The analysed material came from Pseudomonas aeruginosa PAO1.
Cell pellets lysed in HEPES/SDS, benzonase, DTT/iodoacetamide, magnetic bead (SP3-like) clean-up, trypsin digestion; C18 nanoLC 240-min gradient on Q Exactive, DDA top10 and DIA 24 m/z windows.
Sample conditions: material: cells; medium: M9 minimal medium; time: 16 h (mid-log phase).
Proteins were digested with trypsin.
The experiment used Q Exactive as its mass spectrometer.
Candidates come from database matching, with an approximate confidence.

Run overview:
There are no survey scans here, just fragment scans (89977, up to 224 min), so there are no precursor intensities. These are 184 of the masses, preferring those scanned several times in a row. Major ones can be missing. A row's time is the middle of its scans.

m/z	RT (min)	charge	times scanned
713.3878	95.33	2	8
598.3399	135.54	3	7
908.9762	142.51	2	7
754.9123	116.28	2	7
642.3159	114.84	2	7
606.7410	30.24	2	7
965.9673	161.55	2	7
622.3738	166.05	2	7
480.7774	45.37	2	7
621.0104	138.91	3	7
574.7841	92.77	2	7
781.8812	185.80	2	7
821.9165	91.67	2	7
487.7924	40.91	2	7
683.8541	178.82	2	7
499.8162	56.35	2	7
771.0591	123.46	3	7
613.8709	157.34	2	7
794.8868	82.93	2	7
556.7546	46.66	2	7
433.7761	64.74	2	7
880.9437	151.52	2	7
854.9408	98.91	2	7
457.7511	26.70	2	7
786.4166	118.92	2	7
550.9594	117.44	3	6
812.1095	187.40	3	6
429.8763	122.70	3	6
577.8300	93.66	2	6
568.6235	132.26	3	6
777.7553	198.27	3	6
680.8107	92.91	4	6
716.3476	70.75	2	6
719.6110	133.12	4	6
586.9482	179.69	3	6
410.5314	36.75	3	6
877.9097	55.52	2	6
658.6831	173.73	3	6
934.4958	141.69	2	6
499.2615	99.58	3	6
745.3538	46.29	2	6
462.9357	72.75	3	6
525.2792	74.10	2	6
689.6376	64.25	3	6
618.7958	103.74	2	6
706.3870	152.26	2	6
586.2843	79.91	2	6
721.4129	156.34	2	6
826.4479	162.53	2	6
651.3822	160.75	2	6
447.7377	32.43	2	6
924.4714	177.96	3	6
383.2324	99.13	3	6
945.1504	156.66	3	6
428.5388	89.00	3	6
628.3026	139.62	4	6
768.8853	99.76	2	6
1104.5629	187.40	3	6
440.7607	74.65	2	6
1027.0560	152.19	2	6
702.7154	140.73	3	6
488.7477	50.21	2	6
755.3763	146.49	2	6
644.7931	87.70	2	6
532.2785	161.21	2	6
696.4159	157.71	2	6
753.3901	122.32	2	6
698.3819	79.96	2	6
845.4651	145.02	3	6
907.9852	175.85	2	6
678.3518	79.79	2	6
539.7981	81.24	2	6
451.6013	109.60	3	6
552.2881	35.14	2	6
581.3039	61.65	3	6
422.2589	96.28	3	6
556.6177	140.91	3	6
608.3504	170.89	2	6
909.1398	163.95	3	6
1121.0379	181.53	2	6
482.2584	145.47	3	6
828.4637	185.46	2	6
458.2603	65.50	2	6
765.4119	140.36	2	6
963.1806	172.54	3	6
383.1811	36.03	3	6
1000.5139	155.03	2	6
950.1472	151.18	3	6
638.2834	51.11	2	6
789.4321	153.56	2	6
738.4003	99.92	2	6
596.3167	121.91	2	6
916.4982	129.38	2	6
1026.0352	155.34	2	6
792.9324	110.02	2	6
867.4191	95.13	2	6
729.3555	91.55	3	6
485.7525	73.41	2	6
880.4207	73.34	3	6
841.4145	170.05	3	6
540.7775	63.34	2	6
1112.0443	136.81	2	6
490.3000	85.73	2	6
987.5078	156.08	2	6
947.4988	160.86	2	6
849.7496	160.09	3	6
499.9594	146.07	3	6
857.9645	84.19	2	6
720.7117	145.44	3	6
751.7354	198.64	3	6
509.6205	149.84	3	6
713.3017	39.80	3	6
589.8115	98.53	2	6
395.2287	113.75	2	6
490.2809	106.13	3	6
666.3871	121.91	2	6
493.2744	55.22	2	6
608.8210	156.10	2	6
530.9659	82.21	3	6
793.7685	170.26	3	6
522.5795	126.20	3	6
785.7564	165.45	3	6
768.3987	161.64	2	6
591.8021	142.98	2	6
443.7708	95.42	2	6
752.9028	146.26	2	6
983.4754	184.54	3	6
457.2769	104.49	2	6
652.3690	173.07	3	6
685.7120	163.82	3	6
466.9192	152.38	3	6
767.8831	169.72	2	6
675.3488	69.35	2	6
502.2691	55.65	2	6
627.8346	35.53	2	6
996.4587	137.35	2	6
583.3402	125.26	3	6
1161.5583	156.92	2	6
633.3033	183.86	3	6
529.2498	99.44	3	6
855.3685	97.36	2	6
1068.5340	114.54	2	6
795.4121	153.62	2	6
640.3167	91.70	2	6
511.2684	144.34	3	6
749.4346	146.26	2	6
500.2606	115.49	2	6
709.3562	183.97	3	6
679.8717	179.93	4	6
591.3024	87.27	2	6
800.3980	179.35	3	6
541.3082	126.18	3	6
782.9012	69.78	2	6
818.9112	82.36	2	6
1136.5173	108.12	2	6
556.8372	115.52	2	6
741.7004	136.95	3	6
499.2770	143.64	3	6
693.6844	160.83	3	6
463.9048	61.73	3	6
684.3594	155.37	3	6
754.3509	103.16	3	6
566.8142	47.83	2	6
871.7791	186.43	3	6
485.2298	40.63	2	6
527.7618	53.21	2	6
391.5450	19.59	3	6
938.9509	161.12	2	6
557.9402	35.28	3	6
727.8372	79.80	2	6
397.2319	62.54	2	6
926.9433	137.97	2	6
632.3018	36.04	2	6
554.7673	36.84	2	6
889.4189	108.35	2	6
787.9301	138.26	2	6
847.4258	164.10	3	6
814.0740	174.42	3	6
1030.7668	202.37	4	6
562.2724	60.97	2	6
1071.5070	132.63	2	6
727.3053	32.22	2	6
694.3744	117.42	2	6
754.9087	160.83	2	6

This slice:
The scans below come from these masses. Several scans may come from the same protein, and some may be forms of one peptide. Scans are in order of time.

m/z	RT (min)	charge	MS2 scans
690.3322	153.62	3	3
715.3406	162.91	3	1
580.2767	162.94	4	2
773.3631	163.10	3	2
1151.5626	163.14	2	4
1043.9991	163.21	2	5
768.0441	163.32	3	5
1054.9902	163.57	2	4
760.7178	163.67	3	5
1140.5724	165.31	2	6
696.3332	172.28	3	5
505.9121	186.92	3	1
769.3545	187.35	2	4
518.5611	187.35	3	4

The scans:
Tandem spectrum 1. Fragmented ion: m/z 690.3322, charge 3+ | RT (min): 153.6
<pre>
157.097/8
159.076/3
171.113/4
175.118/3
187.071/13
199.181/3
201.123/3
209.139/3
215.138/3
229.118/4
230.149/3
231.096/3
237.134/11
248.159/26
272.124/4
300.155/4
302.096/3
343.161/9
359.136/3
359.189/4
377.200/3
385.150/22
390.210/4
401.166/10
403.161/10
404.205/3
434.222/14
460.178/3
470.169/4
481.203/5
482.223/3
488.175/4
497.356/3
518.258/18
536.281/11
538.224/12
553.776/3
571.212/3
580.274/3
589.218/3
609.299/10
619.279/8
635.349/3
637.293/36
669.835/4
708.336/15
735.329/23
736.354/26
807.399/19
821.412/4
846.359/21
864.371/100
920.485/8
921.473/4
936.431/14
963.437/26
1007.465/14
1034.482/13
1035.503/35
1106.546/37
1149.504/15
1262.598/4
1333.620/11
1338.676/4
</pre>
Assignment: VGDEVHVALDAVED[Dehydrated]GFGETK 0.85; another sequence or form 0.15
Protein: Small ribosomal subunit protein bS1 (rpsA, Q9HZ71)
Peak assignments:
| m/z | ion |
|---|---|
| 157.10 | b2 |
| 159.08 | int DA-CO |
| 171.11 | int VA |
| 187.07 | int DA |
| 201.12 | int EV-CO |
| 209.14 | int VH-CO |
| 229.12 | int EV |
| 230.15 | y2-H2O |
| 231.10 | int ET |
| 237.13 | int VH |
| 248.16 | y2 |
| 272.12 | b3 |
| 300.16 | int ALD |
| 302.10 | int GDE |
| 359.14 | int D[Dehydrated]GFG |
| 359.19 | y3-H2O |
| 377.20 | y3 |
| 401.17 | b4 |
| 404.21 | b8++ |
| 434.22 | y4 |
| 481.20 | int DEVH |
| 482.22 | y9++ |
| 518.26 | b10++ |
| 553.78 | b11++ |
| 609.30 | a6 |
| 619.28 | b6-H2O |
| 637.29 | b6 |
| 708.34 | y14-NH3++ |
| 735.33 | y7 |
| 736.35 | b7 |
| 807.40 | b8 |
| 846.36 | y8-H2O |
| 864.37 | y8 |
| 920.49 | b9 |
| 963.44 | y9 |
| 1034.48 | y10 |
| 1035.50 | b10 |
| 1106.55 | b11 |
| 1149.50 | y11 |
| 1262.60 | y12 |
| 1333.62 | y13 |

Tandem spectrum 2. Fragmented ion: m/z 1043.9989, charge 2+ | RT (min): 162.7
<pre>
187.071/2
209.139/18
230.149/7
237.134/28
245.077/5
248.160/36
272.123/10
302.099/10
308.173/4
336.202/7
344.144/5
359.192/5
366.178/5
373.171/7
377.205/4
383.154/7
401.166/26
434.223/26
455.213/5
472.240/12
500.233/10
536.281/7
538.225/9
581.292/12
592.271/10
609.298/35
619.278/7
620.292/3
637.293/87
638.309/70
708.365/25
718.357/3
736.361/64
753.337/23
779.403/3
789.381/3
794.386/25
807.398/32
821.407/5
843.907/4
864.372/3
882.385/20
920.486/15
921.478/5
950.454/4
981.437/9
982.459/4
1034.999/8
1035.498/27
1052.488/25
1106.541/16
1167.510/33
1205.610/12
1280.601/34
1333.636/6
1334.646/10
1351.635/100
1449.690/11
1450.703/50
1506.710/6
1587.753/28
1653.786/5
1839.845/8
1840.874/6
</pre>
Against scan 1, this peptide measures about 18.01 Da heavier. Shared peaks include scan 1's b7, b8, b9, b10, b11, y2, y3 and y4. Moved by the same mass: scan 1's y7 to 753.34, y8 to 882.39, y9 to 981.44, y10 to 1052.49, y11 to 1167.51.
Assignment: VGDEVHVALDAVEDGFGETK 0.99
Protein: Small ribosomal subunit protein bS1 (rpsA, Q9HZ71)
Peak assignments:
| m/z | ion |
|---|---|
| 187.07 | int DA |
| 209.14 | int VH-CO |
| 230.15 | y2-H2O |
| 237.13 | int VH |
| 245.08 | int DE |
| 248.16 | y2 |
| 272.12 | b3 |
| 302.10 | int GDE |
| 308.17 | int HVA |
| 336.20 | int VHV |
| 344.14 | int DEV |
| 359.19 | y3-H2O |
| 366.18 | int EVH |
| 373.17 | a4 |
| 377.21 | y3 |
| 383.15 | b4-H2O |
| 401.17 | b4 |
| 434.22 | y4 |
| 472.24 | a5 |
| 500.23 | b5 |
| 581.29 | y5 |
| 609.30 | a6 |
| 619.28 | b6-H2O |
| 620.29 | y6-H2O |
| 637.29 | b6 |
| 638.31 | y6 |
| 708.37 | a7 |
| 718.36 | b7-H2O |
| 736.36 | b7 |
| 753.34 | y7 |
| 779.40 | a8 |
| 789.38 | b8-H2O |
| 794.39 | y15++ |
| 807.40 | b8 |
| 843.91 | y16++ |
| 864.37 | y8-H2O |
| 882.39 | y8 |
| 920.49 | b9 |
| 981.44 | y9 |
| 1035.00 | precursor-H2O++ |
| 1035.50 | b10 |
| 1052.49 | y10 |
| 1106.54 | b11 |
| 1167.51 | y11 |
| 1205.61 | b12 |
| 1280.60 | y12 |
| 1333.64 | y13-H2O |
| 1334.65 | b13 |
| 1351.64 | y13 |
| 1449.69 | b14 |
| 1450.70 | y14 |
| 1506.71 | b15 |
| 1587.75 | y15 |
| 1653.79 | b16 |
| 1839.85 | b18 |

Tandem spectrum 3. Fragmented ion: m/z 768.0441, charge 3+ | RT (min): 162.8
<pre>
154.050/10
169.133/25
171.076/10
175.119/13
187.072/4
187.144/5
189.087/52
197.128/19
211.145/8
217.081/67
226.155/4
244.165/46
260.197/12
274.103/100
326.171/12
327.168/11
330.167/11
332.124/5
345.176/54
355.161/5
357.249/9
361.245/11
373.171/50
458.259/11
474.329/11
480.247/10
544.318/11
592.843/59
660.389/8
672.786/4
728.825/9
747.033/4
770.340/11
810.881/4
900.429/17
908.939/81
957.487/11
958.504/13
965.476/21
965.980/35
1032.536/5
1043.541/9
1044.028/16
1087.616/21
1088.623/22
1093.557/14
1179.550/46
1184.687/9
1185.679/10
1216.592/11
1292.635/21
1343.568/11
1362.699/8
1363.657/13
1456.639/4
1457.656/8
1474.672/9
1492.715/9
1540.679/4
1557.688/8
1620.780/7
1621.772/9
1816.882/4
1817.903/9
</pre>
Assignment: SEGVIPVEQFYNEQGELTIK with a sodium ion in place of a proton (+21.982 Da) (unlocalised) 0.90
Protein: Small ribosomal subunit protein bS1 (rpsA, Q9HZ71)
Peak assignments:
| m/z | ion |
|---|---|
| 169.13 | int PV-CO |
| 187.07 | int EG |
| 189.09 | a2 |
| 197.13 | int PV |
| 211.15 | int IP |
| 217.08 | b2 |
| 260.20 | y2 |
| 274.10 | b3 |
| 326.17 | int PVE |
| 345.18 | a4 |
| 355.16 | b4-H2O |
| 361.25 | y3 |
| 373.17 | b4 |
| 474.33 | y4 |
| 810.88 | y13++ |
| 900.43 | y15-NH3++ |
| 908.94 | y15++ |
| 965.48 | y16++ |
| 965.98 | y16++ isotope |
| 1043.54 | y18++ |
| 1216.59 | y10 |
| 1363.66 | b12 |
| 1474.67 | b13-H2O |
| 1492.72 | b13 |
| 1620.78 | b14 |
| 1621.77 | b14 isotope |
| 1816.88 | y15 |

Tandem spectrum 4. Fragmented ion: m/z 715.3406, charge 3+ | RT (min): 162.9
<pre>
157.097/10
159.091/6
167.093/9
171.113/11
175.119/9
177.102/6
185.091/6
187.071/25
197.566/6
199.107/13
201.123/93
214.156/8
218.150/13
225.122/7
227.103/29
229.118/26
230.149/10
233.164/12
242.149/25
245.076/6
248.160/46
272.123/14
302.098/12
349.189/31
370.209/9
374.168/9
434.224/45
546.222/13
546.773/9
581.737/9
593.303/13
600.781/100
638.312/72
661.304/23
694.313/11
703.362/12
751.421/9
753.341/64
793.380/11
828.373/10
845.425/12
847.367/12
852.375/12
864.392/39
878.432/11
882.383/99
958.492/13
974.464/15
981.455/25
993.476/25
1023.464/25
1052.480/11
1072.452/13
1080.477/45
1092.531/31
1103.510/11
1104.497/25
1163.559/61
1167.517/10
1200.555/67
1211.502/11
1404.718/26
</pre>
Compared with scan 2, the neutral mass is about 57.02 Da heavier. Shared peaks include that scan's y2, y4, y6, y7, y8, y9, y10 and y11. Moved by the same mass: that scan's b6 to 694.31, b7 to 793.38, b10 to 1092.53, b11 to 1163.56.
Assignment: VGDEVH[Carbamidomethyl]VALDAVEDGFGETK 0.70; another sequence or form 0.30
Protein: Small ribosomal subunit protein bS1 (rpsA, Q9HZ71), if the peptide is right
Peak assignments:
| m/z | ion |
|---|---|
| 157.10 | b2 |
| 230.15 | y2-H2O |
| 248.16 | y2 |
| 272.12 | b3 |
| 302.10 | int GDE |
| 434.22 | y4 |
| 546.77 | b10++ |
| 638.31 | y6 |
| 694.31 | b6 |
| 753.34 | y7 |
| 793.38 | b7 |
| 882.38 | y8 |
| 981.46 | y9 |
| 1052.48 | y10 |
| 1092.53 | b10 |
| 1163.56 | b11 |
| 1167.52 | y11 |

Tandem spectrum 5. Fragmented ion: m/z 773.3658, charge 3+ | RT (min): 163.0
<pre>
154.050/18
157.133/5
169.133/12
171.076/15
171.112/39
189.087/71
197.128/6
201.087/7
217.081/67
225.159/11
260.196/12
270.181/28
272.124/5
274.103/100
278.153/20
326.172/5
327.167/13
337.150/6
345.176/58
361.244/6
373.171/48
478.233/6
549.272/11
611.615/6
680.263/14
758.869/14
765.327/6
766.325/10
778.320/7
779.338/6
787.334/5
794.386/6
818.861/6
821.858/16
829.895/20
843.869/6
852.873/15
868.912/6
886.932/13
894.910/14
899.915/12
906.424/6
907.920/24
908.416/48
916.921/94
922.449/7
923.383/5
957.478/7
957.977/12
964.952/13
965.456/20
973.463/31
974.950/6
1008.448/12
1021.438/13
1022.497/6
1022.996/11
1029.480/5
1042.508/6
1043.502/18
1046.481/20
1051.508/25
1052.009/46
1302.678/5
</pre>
Assignment: SEGVIPVEQFYNEQGELTIK with a calcium ion in place of two protons (+37.947 Da) (unlocalised) 0.40; another sequence or form 0.60
Protein: Small ribosomal subunit protein bS1 (rpsA, Q9HZ71), if the peptide is right
Peak assignments:
| m/z | ion |
|---|---|
| 169.13 | int PV-CO |
| 189.09 | a2 |
| 197.13 | int PV |
| 217.08 | b2 |
| 260.20 | y2 |
| 270.18 | int GVI |
| 274.10 | b3 |
| 345.18 | a4 |
| 361.24 | y3 |
| 373.17 | b4 |
| 818.86 | y13++ |
| 907.92 | y15-H2O++ |
| 908.42 | y15-NH3++ |
| 916.92 | y15++ |
| 964.95 | y16-NH3++ |
| 965.46 | y16-NH3++ isotope |
| 973.46 | y16++ |
| 1023.00 | y17++ |
| 1042.51 | y18-H2O++ |
| 1051.51 | y18++ |
| 1052.01 | y18++ isotope |

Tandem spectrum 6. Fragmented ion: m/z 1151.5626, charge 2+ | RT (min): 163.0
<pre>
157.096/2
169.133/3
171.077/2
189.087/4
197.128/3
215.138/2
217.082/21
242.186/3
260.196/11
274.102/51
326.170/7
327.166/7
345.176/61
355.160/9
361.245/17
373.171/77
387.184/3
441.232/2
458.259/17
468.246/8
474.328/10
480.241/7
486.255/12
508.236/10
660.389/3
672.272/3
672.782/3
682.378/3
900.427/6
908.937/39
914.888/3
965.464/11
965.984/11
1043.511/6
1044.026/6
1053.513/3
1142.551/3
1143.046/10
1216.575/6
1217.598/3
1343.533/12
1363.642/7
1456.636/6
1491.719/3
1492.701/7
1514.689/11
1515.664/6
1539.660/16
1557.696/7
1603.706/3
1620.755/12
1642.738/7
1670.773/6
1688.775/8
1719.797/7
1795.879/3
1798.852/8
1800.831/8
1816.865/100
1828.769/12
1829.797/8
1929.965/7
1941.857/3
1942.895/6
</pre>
The same neutral mass and time as scan 3, whose b14, y2, y3, y4, y10, y15, y15++ and y16++ are here too. So this is probably the same peptide, although on its own this scan gives no match.
Assignment: unidentified

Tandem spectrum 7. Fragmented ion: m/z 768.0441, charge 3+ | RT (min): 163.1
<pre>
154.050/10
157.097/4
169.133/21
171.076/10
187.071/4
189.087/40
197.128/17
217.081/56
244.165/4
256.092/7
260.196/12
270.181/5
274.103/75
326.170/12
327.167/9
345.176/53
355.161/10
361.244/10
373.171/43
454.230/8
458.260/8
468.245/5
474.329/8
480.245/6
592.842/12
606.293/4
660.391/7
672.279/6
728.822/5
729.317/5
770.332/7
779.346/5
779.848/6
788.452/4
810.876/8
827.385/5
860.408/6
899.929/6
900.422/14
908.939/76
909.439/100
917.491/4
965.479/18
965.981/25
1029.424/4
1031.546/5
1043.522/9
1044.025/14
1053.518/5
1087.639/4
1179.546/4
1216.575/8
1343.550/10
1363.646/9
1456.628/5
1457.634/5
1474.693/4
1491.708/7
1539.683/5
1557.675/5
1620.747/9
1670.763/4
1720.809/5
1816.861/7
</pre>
Same precursor as scan 3 and at about the same time. A modification may sit on another residue here, which would move the fragments between the two sites. The peaks in common include scan 3's y3, y4, y10, y13++, y15, y15++, y16++ and y18++.
Assignment: SEGVIPVEQFYNEQGELTIK with a sodium ion in place of a proton (+21.982 Da) (unlocalised) 0.90
Protein: Small ribosomal subunit protein bS1 (rpsA, Q9HZ71)
Peak assignments:
| m/z | ion |
|---|---|
| 157.10 | int GV |
| 169.13 | int PV-CO |
| 187.07 | int EG |
| 189.09 | a2 |
| 197.13 | int PV |
| 217.08 | b2 |
| 256.09 | b3-H2O |
| 260.20 | y2 |
| 270.18 | int GVI |
| 274.10 | b3 |
| 326.17 | int PVE |
| 345.18 | a4 |
| 355.16 | b4-H2O |
| 361.24 | y3 |
| 373.17 | b4 |
| 454.23 | int PVEQ |
| 468.25 | b5-H2O |
| 474.33 | y4 |
| 660.39 | y6 |
| 788.45 | y7 |
| 810.88 | y13++ |
| 860.41 | y14++ |
| 899.93 | y15-H2O++ |
| 900.42 | y15-NH3++ |
| 908.94 | y15++ |
| 909.44 | y15++ isotope |
| 965.48 | y16++ |
| 965.98 | y16++ isotope |
| 1043.52 | y18++ |
| 1044.03 | y18++ isotope |
| 1053.52 | y9 |
| 1216.58 | y10 |
| 1363.65 | b12 |
| 1491.71 | y12 |
| 1620.75 | y13 |
| 1816.86 | y15 |

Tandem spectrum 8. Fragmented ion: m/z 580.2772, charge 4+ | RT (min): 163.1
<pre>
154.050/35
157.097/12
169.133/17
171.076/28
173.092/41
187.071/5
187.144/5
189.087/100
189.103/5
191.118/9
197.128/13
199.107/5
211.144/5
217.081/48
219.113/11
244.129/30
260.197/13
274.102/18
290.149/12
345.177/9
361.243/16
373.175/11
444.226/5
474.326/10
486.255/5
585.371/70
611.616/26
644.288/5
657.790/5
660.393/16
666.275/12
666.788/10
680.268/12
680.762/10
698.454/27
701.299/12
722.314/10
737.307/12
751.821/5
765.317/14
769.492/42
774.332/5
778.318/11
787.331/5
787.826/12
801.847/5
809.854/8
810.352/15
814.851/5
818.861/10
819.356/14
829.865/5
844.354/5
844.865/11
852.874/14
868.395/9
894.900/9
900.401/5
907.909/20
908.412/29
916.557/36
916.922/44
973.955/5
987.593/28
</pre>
Relative to scan 3, this peptide measures about 15.97 Da heavier. Recurring here: scan 3's b2, b3, b4, y2, y3 and y4. Shifted by that mass, divided by the ion's charge: scan 3's y13++ to 818.86, y15++ to 916.92.
Assignment: SEGVIPVEQFYNEQGELTIK and a calcium ion in place of two protons (+37.947 Da), position not fixed by the fragments 0.90
Protein: Small ribosomal subunit protein bS1 (rpsA, Q9HZ71)
Peak assignments:
| m/z | ion |
|---|---|
| 157.10 | int GV |
| 169.13 | int PV-CO |
| 187.07 | int EG |
| 189.09 | a2 |
| 197.13 | int PV |
| 211.14 | int IP |
| 217.08 | b2 |
| 260.20 | y2 |
| 274.10 | b3 |
| 345.18 | a4 |
| 361.24 | y3 |
| 373.18 | b4 |
| 474.33 | y4 |
| 486.26 | b5 |
| 660.39 | y6 |
| 809.85 | y13-H2O++ |
| 810.35 | y13-NH3++ |
| 818.86 | y13++ |
| 819.36 | y13++ isotope |
| 868.40 | y14++ |
| 907.91 | y15-H2O++ |
| 908.41 | y15-NH3++ |
| 916.92 | y15++ |

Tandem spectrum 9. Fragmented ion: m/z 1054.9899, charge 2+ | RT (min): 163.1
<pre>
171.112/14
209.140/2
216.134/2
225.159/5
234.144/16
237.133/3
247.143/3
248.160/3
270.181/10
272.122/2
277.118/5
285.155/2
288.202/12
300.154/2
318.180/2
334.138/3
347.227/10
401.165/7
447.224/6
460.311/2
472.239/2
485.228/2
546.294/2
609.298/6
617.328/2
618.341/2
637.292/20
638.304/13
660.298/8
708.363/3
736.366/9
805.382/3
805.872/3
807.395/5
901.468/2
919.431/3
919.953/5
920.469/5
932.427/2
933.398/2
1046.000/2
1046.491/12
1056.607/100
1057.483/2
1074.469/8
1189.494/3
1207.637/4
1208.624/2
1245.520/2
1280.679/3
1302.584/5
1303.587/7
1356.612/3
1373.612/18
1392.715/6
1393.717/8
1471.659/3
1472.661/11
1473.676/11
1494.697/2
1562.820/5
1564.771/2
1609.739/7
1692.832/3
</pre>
Compared with scan 2, the neutral mass is about 21.98 Da heavier. Shared peaks include that scan's b3, b4, b6, b7, b8, b9, y2 and y6. Moved by the same mass: scan 2's b14 to 1471.66, y10 to 1074.47, y11 to 1189.49, y12 to 1302.58, y13 to 1373.61.
Assignment: VGDEVHVALDAVEDGFGETK, carrying a sodium ion in place of a proton (+21.982 Da) at an undetermined site 0.90
Protein: Small ribosomal subunit protein bS1 (rpsA, Q9HZ71)
Peak assignments:
| m/z | ion |
|---|---|
| 248.16 | y2 |
| 272.12 | b3 |
| 300.15 | int ALD |
| 334.14 | int FGE |
| 401.17 | b4 |
| 609.30 | a6 |
| 637.29 | b6 |
| 638.30 | y6 |
| 708.36 | a7 |
| 736.37 | b7 |
| 805.38 | y15++ |
| 807.40 | b8 |
| 919.43 | y17++ |
| 920.47 | b9 |
| 1074.47 | y10 |
| 1189.49 | y11 |
| 1302.58 | y12 |
| 1303.59 | y12 isotope |
| 1373.61 | y13 |
| 1471.66 | b14 |
| 1472.66 | y14 |
| 1473.68 | y14 isotope |
| 1609.74 | y15 |

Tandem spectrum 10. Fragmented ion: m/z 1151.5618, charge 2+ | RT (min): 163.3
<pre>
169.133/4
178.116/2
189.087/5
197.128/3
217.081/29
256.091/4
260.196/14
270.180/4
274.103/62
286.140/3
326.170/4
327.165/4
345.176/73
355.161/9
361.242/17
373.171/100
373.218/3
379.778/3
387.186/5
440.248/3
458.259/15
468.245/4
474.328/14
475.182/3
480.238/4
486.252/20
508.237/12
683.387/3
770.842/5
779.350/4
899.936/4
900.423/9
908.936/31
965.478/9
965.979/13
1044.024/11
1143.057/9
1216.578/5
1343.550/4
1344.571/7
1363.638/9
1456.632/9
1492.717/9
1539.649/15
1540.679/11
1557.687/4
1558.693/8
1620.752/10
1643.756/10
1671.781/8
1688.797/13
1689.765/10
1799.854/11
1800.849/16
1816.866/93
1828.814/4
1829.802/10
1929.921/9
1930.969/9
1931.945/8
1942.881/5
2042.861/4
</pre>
Same neutral mass as scan 3, at another charge and at about the same time. Shared peaks include that scan's b14, y2, y3, y4, y10, y15, y15++ and y16++.
Assignment: SEGVIPVEQFYNEQGELTIK with a sodium ion in place of a proton (+21.982 Da) (unlocalised) 0.90
Protein: Small ribosomal subunit protein bS1 (rpsA, Q9HZ71)
Peak assignments:
| m/z | ion |
|---|---|
| 169.13 | int PV-CO |
| 189.09 | a2 |
| 197.13 | int PV |
| 217.08 | b2 |
| 256.09 | b3-H2O |
| 260.20 | y2 |
| 270.18 | int GVI |
| 274.10 | b3 |
| 286.14 | int EGV |
| 326.17 | int PVE |
| 345.18 | a4 |
| 355.16 | b4-H2O |
| 361.24 | y3 |
| 373.17 | b4 |
| 458.26 | a5 |
| 468.25 | b5-H2O |
| 474.33 | y4 |
| 486.25 | b5 |
| 899.94 | y15-H2O++ |
| 900.42 | y15-NH3++ |
| 908.94 | y15++ |
| 965.48 | y16++ |
| 965.98 | y16++ isotope |
| 1143.06 | precursor-NH3++ |
| 1216.58 | y10 |
| 1363.64 | b12 |
| 1620.75 | b14 |
| 1799.85 | y15-NH3 |
| 1800.85 | y15-NH3 isotope |
| 1816.87 | y15 |

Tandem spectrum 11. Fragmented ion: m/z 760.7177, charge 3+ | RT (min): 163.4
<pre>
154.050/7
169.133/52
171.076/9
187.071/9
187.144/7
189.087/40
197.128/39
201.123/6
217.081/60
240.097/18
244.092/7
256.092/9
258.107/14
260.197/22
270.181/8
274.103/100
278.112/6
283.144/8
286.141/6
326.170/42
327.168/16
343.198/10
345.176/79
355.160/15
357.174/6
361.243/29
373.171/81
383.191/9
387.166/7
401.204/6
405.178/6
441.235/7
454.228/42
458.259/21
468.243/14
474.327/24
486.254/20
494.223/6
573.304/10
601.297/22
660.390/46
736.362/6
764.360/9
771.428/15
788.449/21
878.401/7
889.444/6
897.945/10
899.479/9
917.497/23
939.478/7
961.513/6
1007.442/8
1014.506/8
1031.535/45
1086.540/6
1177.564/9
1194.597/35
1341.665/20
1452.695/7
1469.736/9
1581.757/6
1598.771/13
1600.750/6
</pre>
Relative to scan 10, this peptide measures about 21.98 Da lighter. Recurring here: scan 10's b2, b3, b4, b5, y2, y3 and y4. Moved by the same mass, divided by the ion's charge: scan 10's y10 to 1194.60, y15++ to 897.95.
Assignment: SEGVIPVEQFYNEQGELTIK 0.99
Protein: Small ribosomal subunit protein bS1 (rpsA, Q9HZ71)
Peak assignments:
| m/z | ion |
|---|---|
| 169.13 | int PV-CO |
| 187.07 | int EG |
| 189.09 | a2 |
| 197.13 | int PV |
| 217.08 | b2 |
| 240.10 | int EQ-H2O |
| 244.09 | int NE |
| 256.09 | b3-H2O |
| 258.11 | int EQ |
| 260.20 | y2 |
| 270.18 | int GVI |
| 274.10 | b3 |
| 278.11 | int YN |
| 286.14 | int EGV |
| 326.17 | int PVE |
| 345.18 | a4 |
| 355.16 | b4-H2O |
| 357.17 | int VEQ |
| 361.24 | y3 |
| 373.17 | b4 |
| 387.17 | int EQF-H2O |
| 401.20 | int GELT |
| 405.18 | int EQF |
| 454.23 | int PVEQ |
| 458.26 | a5 |
| 468.24 | b5-H2O |
| 474.33 | y4 |
| 486.25 | b5 |
| 601.30 | int PVEQF |
| 660.39 | y6 |
| 764.36 | int PVEQFY |
| 771.43 | y7-NH3 |
| 788.45 | y7 |
| 897.95 | y15++ |
| 899.48 | y8-H2O |
| 917.50 | y8 |
| 939.48 | b9 |
| 1014.51 | y9-NH3 |
| 1031.54 | y9 |
| 1086.54 | b10 |
| 1177.56 | y10-NH3 |
| 1194.60 | y10 |
| 1341.67 | y11 |
| 1452.70 | y12-NH3 |
| 1469.74 | y12 |
| 1598.77 | y13 |

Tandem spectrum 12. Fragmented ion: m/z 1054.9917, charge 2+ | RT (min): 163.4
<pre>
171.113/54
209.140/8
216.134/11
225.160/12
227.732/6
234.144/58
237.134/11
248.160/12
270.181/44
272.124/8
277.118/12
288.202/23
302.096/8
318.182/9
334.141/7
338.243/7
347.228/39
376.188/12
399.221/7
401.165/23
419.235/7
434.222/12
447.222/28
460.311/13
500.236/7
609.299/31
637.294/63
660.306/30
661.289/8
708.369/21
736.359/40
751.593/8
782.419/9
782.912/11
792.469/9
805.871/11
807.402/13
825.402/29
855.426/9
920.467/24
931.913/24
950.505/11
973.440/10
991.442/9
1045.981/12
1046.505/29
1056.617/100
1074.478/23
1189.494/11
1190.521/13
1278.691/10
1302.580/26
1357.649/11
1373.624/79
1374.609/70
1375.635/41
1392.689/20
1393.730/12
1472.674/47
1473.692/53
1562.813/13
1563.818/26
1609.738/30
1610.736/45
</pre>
The same precursor as scan 9 and at about the same time. A modification may sit on another residue here, which would move the fragments between the two sites. Shared peaks include that scan's b9, y2, y10, y11, y12, y13, y14 and y15.
Assignment: VGDEVHVALDAVEDGFGETK, carrying a sodium ion in place of a proton (+21.982 Da) at an undetermined site 0.90
Protein: Small ribosomal subunit protein bS1 (rpsA, Q9HZ71)
Peak assignments:
| m/z | ion |
|---|---|
| 248.16 | y2 |
| 272.12 | b3 |
| 302.10 | int GDE |
| 399.22 | int VALD |
| 401.17 | b4 |
| 500.24 | b5 |
| 609.30 | a6 |
| 637.29 | b6 |
| 660.31 | y6 |
| 708.37 | a7 |
| 736.36 | b7 |
| 807.40 | b8 |
| 920.47 | b9 |
| 1045.98 | precursor-H2O++ |
| 1074.48 | y10 |
| 1189.49 | y11 |
| 1302.58 | y12 |
| 1373.62 | y13 |
| 1472.67 | y14 |
| 1609.74 | y15 |
| 1610.74 | y15 isotope |

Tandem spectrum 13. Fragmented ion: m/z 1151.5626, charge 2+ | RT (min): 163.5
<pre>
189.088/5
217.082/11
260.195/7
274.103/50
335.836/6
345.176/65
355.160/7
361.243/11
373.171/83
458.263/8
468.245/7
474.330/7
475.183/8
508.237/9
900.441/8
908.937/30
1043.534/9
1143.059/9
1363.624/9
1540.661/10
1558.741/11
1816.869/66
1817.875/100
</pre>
Assignment: SEGVIPVEQFYNEQGELTIK with a sodium ion in place of a proton (+21.982 Da) (unlocalised) 0.40; another sequence or form 0.60
Protein: Small ribosomal subunit protein bS1 (rpsA, Q9HZ71), if the peptide is right
Peak assignments:
| m/z | ion |
|---|---|
| 189.09 | a2 |
| 217.08 | b2 |
| 260.20 | y2 |
| 274.10 | b3 |
| 345.18 | a4 |
| 355.16 | b4-H2O |
| 361.24 | y3 |
| 373.17 | b4 |
| 468.25 | b5-H2O |
| 474.33 | y4 |
| 908.94 | y15++ |
| 1043.53 | y18++ |
| 1143.06 | precursor-NH3++ |
| 1816.87 | y15 |
| 1817.88 | y15 isotope |

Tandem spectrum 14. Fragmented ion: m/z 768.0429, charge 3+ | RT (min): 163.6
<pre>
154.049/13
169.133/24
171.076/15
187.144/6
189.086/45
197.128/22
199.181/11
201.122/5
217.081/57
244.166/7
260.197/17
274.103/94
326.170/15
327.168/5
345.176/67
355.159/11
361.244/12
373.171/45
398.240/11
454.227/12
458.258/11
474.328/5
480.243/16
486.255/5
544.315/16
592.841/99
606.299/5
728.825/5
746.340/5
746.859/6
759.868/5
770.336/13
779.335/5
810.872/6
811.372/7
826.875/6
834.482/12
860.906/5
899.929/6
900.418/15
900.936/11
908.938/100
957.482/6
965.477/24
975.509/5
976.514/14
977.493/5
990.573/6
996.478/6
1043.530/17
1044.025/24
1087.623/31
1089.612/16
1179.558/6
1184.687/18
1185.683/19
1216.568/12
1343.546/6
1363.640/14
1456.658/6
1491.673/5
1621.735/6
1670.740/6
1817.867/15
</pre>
Same neutral mass as scan 10, at another charge and at about the same time. Shared peaks include scan 10's b5, b12, y2, y3, y4, y10, y15++ and y16++.
Assignment: SEGVIPVEQFYNEQGELTIK plus a sodium ion in place of a proton (+21.982 Da), site not determined 0.90
Protein: Small ribosomal subunit protein bS1 (rpsA, Q9HZ71)
Peak assignments:
| m/z | ion |
|---|---|
| 169.13 | int PV-CO |
| 189.09 | a2 |
| 197.13 | int PV |
| 217.08 | b2 |
| 260.20 | y2 |
| 274.10 | b3 |
| 326.17 | int PVE |
| 345.18 | a4 |
| 355.16 | b4-H2O |
| 361.24 | y3 |
| 373.17 | b4 |
| 454.23 | int PVEQ |
| 458.26 | a5 |
| 474.33 | y4 |
| 486.26 | b5 |
| 810.87 | y13++ |
| 811.37 | y13++ isotope |
| 899.93 | y15-H2O++ |
| 900.42 | y15-NH3++ |
| 908.94 | y15++ |
| 965.48 | y16++ |
| 1043.53 | y18++ |
| 1044.03 | y18++ isotope |
| 1216.57 | y10 |
| 1363.64 | b12 |

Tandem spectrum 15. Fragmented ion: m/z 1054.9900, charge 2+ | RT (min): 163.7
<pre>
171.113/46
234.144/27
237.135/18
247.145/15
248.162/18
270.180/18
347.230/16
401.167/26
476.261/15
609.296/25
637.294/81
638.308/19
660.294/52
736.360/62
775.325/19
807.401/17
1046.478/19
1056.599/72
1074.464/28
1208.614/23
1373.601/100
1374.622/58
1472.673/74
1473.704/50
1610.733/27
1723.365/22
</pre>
Assignment: VGDEVHVALDAVEDGFGETK, carrying a sodium ion in place of a proton (+21.982 Da) at an undetermined site 0.40; another sequence or form 0.60
Protein: Small ribosomal subunit protein bS1 (rpsA, Q9HZ71), if the peptide is right
Peak assignments:
| m/z | ion |
|---|---|
| 171.11 | int VA |
| 237.14 | int VH |
| 248.16 | y2 |
| 401.17 | b4 |
| 609.30 | a6 |
| 637.29 | b6 |
| 660.29 | y6 |
| 736.36 | b7 |
| 775.33 | y7 |
| 807.40 | b8 |
| 1046.48 | precursor-NH3++ |
| 1074.46 | y10 |
| 1373.60 | y13 |
| 1472.67 | y14 |

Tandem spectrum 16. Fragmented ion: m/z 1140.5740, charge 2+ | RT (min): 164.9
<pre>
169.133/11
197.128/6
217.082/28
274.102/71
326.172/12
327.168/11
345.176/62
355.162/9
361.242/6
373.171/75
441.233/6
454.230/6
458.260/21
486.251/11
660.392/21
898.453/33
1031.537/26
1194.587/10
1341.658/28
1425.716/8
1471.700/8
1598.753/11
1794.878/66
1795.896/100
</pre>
The same neutral mass as scan 11, in a different charge state. Shared peaks include that scan's b4, b5, y3, y6, y9, y10, y11 and y13.
Assignment: SEGVIPVEQFYNEQGELTIK 0.99
Protein: Small ribosomal subunit protein bS1 (rpsA, Q9HZ71)
Peak assignments:
| m/z | ion |
|---|---|
| 169.13 | int PV-CO |
| 197.13 | int PV |
| 217.08 | b2 |
| 274.10 | b3 |
| 345.18 | a4 |
| 355.16 | b4-H2O |
| 361.24 | y3 |
| 373.17 | b4 |
| 454.23 | int PVEQ |
| 458.26 | a5 |
| 486.25 | b5 |
| 660.39 | y6 |
| 1031.54 | y9 |
| 1194.59 | y10 |
| 1341.66 | y11 |
| 1598.75 | y13 |
| 1794.88 | y15 |
| 1795.90 | y15 isotope |

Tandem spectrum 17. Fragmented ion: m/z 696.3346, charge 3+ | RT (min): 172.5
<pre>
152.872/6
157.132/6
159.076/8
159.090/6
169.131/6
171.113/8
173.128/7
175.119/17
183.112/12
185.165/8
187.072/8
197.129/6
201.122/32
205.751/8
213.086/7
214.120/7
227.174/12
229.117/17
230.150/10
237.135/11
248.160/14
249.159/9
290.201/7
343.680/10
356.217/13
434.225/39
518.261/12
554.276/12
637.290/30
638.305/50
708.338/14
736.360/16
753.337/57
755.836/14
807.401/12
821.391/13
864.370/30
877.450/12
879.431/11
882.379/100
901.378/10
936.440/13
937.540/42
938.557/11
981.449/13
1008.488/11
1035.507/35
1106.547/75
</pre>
Same neutral mass as scan 2, at another charge, but 10 min later. Recurring here: that scan's b10, b11, y2, y4, y6, y7, y8 and y9.
Assignment: VGDEVHVALDAVEDGFGETK 0.99
Protein: Small ribosomal subunit protein bS1 (rpsA, Q9HZ71)
Peak assignments:
| m/z | ion |
|---|---|
| 159.08 | int DA-CO |
| 171.11 | int VA |
| 187.07 | int DA |
| 201.12 | int EV-CO |
| 229.12 | int EV |
| 230.15 | y2-H2O |
| 237.14 | int VH |
| 248.16 | y2 |
| 434.23 | y4 |
| 518.26 | b10++ |
| 637.29 | b6 |
| 638.31 | y6 |
| 736.36 | b7 |
| 753.34 | y7 |
| 807.40 | b8 |
| 864.37 | y8-H2O |
| 882.38 | y8 |
| 981.45 | y9 |
| 1035.51 | b10 |
| 1106.55 | b11 |

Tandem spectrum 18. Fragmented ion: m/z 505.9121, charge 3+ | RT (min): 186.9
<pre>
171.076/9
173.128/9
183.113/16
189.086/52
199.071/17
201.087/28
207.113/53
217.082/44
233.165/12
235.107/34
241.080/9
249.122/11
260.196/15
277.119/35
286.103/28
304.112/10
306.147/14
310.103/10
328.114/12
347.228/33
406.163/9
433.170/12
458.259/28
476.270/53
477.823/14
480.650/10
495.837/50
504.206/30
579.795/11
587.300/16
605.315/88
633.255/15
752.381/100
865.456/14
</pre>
Assignment: SESFAELFEESLK 0.99
Protein: Small ribosomal subunit protein bS1 (rpsA, Q9HZ71)
Peak assignments:
| m/z | ion |
|---|---|
| 189.09 | a2 |
| 199.07 | b2-H2O |
| 201.09 | int AE |
| 207.11 | int SF-CO |
| 217.08 | b2 |
| 235.11 | int SF |
| 249.12 | int FE-CO |
| 260.20 | y2 |
| 277.12 | int FE |
| 286.10 | b3-H2O |
| 304.11 | b3 |
| 306.15 | int SFA |
| 347.23 | y3 |
| 406.16 | int FEE |
| 433.17 | b4-H2O |
| 458.26 | y4-H2O |
| 476.27 | y4 |
| 504.21 | b5-H2O |
| 587.30 | y5-H2O |
| 605.32 | y5 |
| 633.26 | b6-H2O |
| 752.38 | y6 |
| 865.46 | y7 |

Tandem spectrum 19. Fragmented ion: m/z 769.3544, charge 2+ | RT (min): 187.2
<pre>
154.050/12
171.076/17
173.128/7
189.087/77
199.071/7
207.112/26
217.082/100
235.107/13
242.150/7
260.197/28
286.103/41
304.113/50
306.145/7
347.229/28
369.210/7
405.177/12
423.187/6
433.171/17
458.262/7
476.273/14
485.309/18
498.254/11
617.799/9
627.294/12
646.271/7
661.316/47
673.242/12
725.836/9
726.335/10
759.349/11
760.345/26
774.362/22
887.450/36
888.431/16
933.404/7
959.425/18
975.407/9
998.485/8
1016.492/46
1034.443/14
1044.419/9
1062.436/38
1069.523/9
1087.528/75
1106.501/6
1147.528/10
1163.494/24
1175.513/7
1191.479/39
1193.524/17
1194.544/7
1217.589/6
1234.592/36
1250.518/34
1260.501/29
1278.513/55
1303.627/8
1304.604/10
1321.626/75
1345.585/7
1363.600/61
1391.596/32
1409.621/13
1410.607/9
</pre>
Assignment: not identified

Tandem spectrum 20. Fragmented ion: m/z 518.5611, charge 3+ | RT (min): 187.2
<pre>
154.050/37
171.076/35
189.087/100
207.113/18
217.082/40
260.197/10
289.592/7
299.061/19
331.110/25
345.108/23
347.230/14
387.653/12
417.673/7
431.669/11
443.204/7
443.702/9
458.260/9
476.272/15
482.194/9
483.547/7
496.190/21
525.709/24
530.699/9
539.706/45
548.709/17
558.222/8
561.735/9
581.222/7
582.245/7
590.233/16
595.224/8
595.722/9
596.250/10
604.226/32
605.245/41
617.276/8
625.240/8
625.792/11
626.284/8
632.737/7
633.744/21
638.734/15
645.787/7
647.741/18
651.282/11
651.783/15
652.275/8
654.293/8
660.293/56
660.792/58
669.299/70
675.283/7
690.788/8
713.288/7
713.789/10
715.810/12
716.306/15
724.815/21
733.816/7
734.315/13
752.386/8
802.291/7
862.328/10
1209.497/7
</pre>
Relative to scan 18, this peptide measures about 37.95 Da heavier. The peaks in common include that scan's b2, y2, y3, y4 and y6.
Assignment: SESFAELFEESLK plus a calcium ion in place of two protons (+37.947 Da), site not determined 0.90
Protein: Small ribosomal subunit protein bS1 (rpsA, Q9HZ71)
Peak assignments:
| m/z | ion |
|---|---|
| 189.09 | a2 |
| 217.08 | b2 |
| 260.20 | y2 |
| 347.23 | y3 |
| 458.26 | y4-H2O |
| 476.27 | y4 |
| 617.28 | y10-NH3++ |
| 625.79 | y10++ |
| 660.29 | y11-H2O++ |
| 660.79 | y11-NH3++ |
| 669.30 | y11++ |
| 724.82 | y12-H2O++ |
| 733.82 | y12++ |
| 752.39 | y6 |
| 802.29 | b7 |

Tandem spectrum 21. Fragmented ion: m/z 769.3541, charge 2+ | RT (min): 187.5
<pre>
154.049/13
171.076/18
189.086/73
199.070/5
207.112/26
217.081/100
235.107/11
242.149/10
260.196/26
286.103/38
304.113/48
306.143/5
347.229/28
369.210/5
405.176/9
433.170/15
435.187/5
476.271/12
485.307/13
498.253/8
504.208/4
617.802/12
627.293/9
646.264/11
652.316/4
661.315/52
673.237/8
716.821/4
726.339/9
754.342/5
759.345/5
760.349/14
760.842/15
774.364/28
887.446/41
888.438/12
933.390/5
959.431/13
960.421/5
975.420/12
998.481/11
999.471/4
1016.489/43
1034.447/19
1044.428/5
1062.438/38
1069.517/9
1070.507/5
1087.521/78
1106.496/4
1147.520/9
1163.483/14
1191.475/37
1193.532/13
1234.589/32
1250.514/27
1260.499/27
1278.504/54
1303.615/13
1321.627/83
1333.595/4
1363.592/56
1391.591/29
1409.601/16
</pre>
Relative to scan 18, the neutral mass is about 21.98 Da heavier. Shared peaks include scan 18's b2, b3, y2, y3 and y4. Moved by the same mass: scan 18's y5 to 627.29, y6 to 774.36, y7 to 887.45.
Assignment: SESFAELFEESLK plus a sodium ion in place of a proton (+21.982 Da), site not determined 0.90
Protein: Small ribosomal subunit protein bS1 (rpsA, Q9HZ71)
Peak assignments:
| m/z | ion |
|---|---|
| 189.09 | a2 |
| 199.07 | b2-H2O |
| 207.11 | int SF-CO |
| 217.08 | b2 |
| 235.11 | int SF |
| 260.20 | y2 |
| 286.10 | b3-H2O |
| 304.11 | b3 |
| 306.14 | int SFA |
| 347.23 | y3 |
| 433.17 | b4-H2O |
| 435.19 | int ESFA |
| 476.27 | y4 |
| 504.21 | b5-H2O |
| 617.80 | y10++ |
| 627.29 | y5 |
| 652.32 | y11-H2O++ |
| 661.32 | y11++ |
| 716.82 | y12-H2O++ |
| 760.35 | precursor-H2O++ |
| 760.84 | precursor-NH3++ |
| 774.36 | y6 |
| 887.45 | y7 |
| 998.48 | y8-H2O |
| 999.47 | y8-NH3 |
| 1016.49 | y8 |
| 1034.45 | a9 |
| 1044.43 | b9-H2O |
| 1062.44 | b9 |
| 1069.52 | y9-H2O |
| 1070.51 | y9-NH3 |
| 1087.52 | y9 |
| 1163.48 | a10 |
| 1191.48 | b10 |
| 1234.59 | y10 |
| 1250.51 | a11 |
| 1260.50 | b11-H2O |
| 1278.50 | b11 |
| 1303.62 | y11-H2O |
| 1321.63 | y11 |
| 1363.59 | a12 |
| 1391.59 | b12 |

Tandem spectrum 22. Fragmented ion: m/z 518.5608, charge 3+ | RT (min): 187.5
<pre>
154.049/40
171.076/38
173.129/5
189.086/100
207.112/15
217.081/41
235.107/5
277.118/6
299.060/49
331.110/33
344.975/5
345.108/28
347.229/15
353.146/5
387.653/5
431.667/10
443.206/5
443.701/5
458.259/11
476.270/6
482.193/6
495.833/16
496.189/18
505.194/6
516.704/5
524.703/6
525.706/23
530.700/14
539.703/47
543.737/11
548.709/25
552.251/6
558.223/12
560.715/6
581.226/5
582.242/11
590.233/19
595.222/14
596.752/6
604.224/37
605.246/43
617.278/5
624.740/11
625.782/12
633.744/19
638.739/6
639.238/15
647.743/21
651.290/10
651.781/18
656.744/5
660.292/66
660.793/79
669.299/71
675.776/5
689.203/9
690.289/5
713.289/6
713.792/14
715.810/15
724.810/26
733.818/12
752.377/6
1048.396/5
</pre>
Same precursor as scan 20 and at about the same time. Recurring here: that scan's b2, y3, y4, y6, y10++, y11++ and y12++.
Assignment: SESFAELFEESLK, carrying a calcium ion in place of two protons (+37.947 Da) at an undetermined site 0.90
Protein: Small ribosomal subunit protein bS1 (rpsA, Q9HZ71)
Peak assignments:
| m/z | ion |
|---|---|
| 189.09 | a2 |
| 217.08 | b2 |
| 347.23 | y3 |
| 458.26 | y4-H2O |
| 476.27 | y4 |
| 543.74 | y9-NH3++ |
| 552.25 | y9++ |
| 625.78 | y10++ |
| 660.29 | y11-H2O++ |
| 660.79 | y11-H2O++ isotope |
| 669.30 | y11++ |
| 689.20 | b6 |
| 724.81 | y12-H2O++ |
| 733.82 | y12++ |
| 752.38 | y6 |

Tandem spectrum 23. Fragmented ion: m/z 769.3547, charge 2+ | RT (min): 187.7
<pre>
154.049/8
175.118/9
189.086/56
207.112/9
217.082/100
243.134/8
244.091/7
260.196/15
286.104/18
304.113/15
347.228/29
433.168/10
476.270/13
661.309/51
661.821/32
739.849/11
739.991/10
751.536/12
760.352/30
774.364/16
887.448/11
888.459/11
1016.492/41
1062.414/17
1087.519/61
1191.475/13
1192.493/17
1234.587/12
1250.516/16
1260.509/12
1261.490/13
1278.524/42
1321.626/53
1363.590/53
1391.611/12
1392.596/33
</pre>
The same precursor as scan 21 and at about the same time. Recurring here: that scan's y4, y6, y7, y8, y9, y10, y11 and y11++.
Assignment: SESFAELFEESLK, carrying a sodium ion in place of a proton (+21.982 Da) at an undetermined site 0.90
Protein: Small ribosomal subunit protein bS1 (rpsA, Q9HZ71)
Peak assignments:
| m/z | ion |
|---|---|
| 189.09 | a2 |
| 217.08 | b2 |
| 243.13 | int EL |
| 260.20 | y2 |
| 286.10 | b3-H2O |
| 304.11 | b3 |
| 347.23 | y3 |
| 433.17 | b4-H2O |
| 476.27 | y4 |
| 661.31 | y11++ |
| 760.35 | precursor-H2O++ |
| 774.36 | y6 |
| 887.45 | y7 |
| 888.46 | y7 isotope |
| 1016.49 | y8 |
| 1087.52 | y9 |
| 1191.48 | b10 |
| 1234.59 | y10 |
| 1250.52 | a11 |
| 1260.51 | b11-H2O |
| 1278.52 | b11 |
| 1321.63 | y11 |
| 1391.61 | b12 |

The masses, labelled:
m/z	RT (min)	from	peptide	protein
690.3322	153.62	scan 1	VGDEVHVALDAVED[Dehydrated]GFGETK	rpsA
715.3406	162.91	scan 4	VGDEVH[Carbamidomethyl]VALDAVEDGFGETK (uncertain)	rpsA, if the peptide is right
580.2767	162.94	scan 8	SEGVIPVEQFYNEQGELTIK + a calcium ion in place of two protons (+37.947 Da) (site open)	rpsA
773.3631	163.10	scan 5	SEGVIPVEQFYNEQGELTIK with a calcium ion in place of two protons (+37.947 Da); the site is not settled (only a guess)	rpsA, if the peptide is right
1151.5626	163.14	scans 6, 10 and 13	SEGVIPVEQFYNEQGELTIK, carrying a sodium ion in place of a proton (+21.982 Da) at an undetermined site	rpsA
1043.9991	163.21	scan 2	VGDEVHVALDAVEDGFGETK	rpsA
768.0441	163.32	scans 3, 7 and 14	SEGVIPVEQFYNEQGELTIK with a sodium ion in place of a proton (+21.982 Da) (unlocalised)	rpsA
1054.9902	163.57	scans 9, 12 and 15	VGDEVHVALDAVEDGFGETK with a sodium ion in place of a proton (+21.982 Da) (unlocalised)	rpsA
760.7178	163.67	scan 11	SEGVIPVEQFYNEQGELTIK	rpsA
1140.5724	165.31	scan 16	SEGVIPVEQFYNEQGELTIK	rpsA
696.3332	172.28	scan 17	VGDEVHVALDAVEDGFGETK	rpsA
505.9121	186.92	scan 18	SESFAELFEESLK	rpsA
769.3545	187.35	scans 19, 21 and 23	SESFAELFEESLK and a sodium ion in place of a proton (+21.982 Da), position not fixed by the fragments	rpsA
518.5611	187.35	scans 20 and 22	SESFAELFEESLK + a calcium ion in place of two protons (+37.947 Da) (site open)	rpsA

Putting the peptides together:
- Scans 1, 2, 3, 7, 8, 9, 10, 11, 12, 14, 16, 17, 18, 20, 21, 22 and 23: 3 peptides of Small ribosomal subunit protein bS1 (rpsA, Q9HZ71). These scans cover residues 2-14 and 44-83 of its 559 residues. Scans 4, 5, 13 and 15 may belong here too.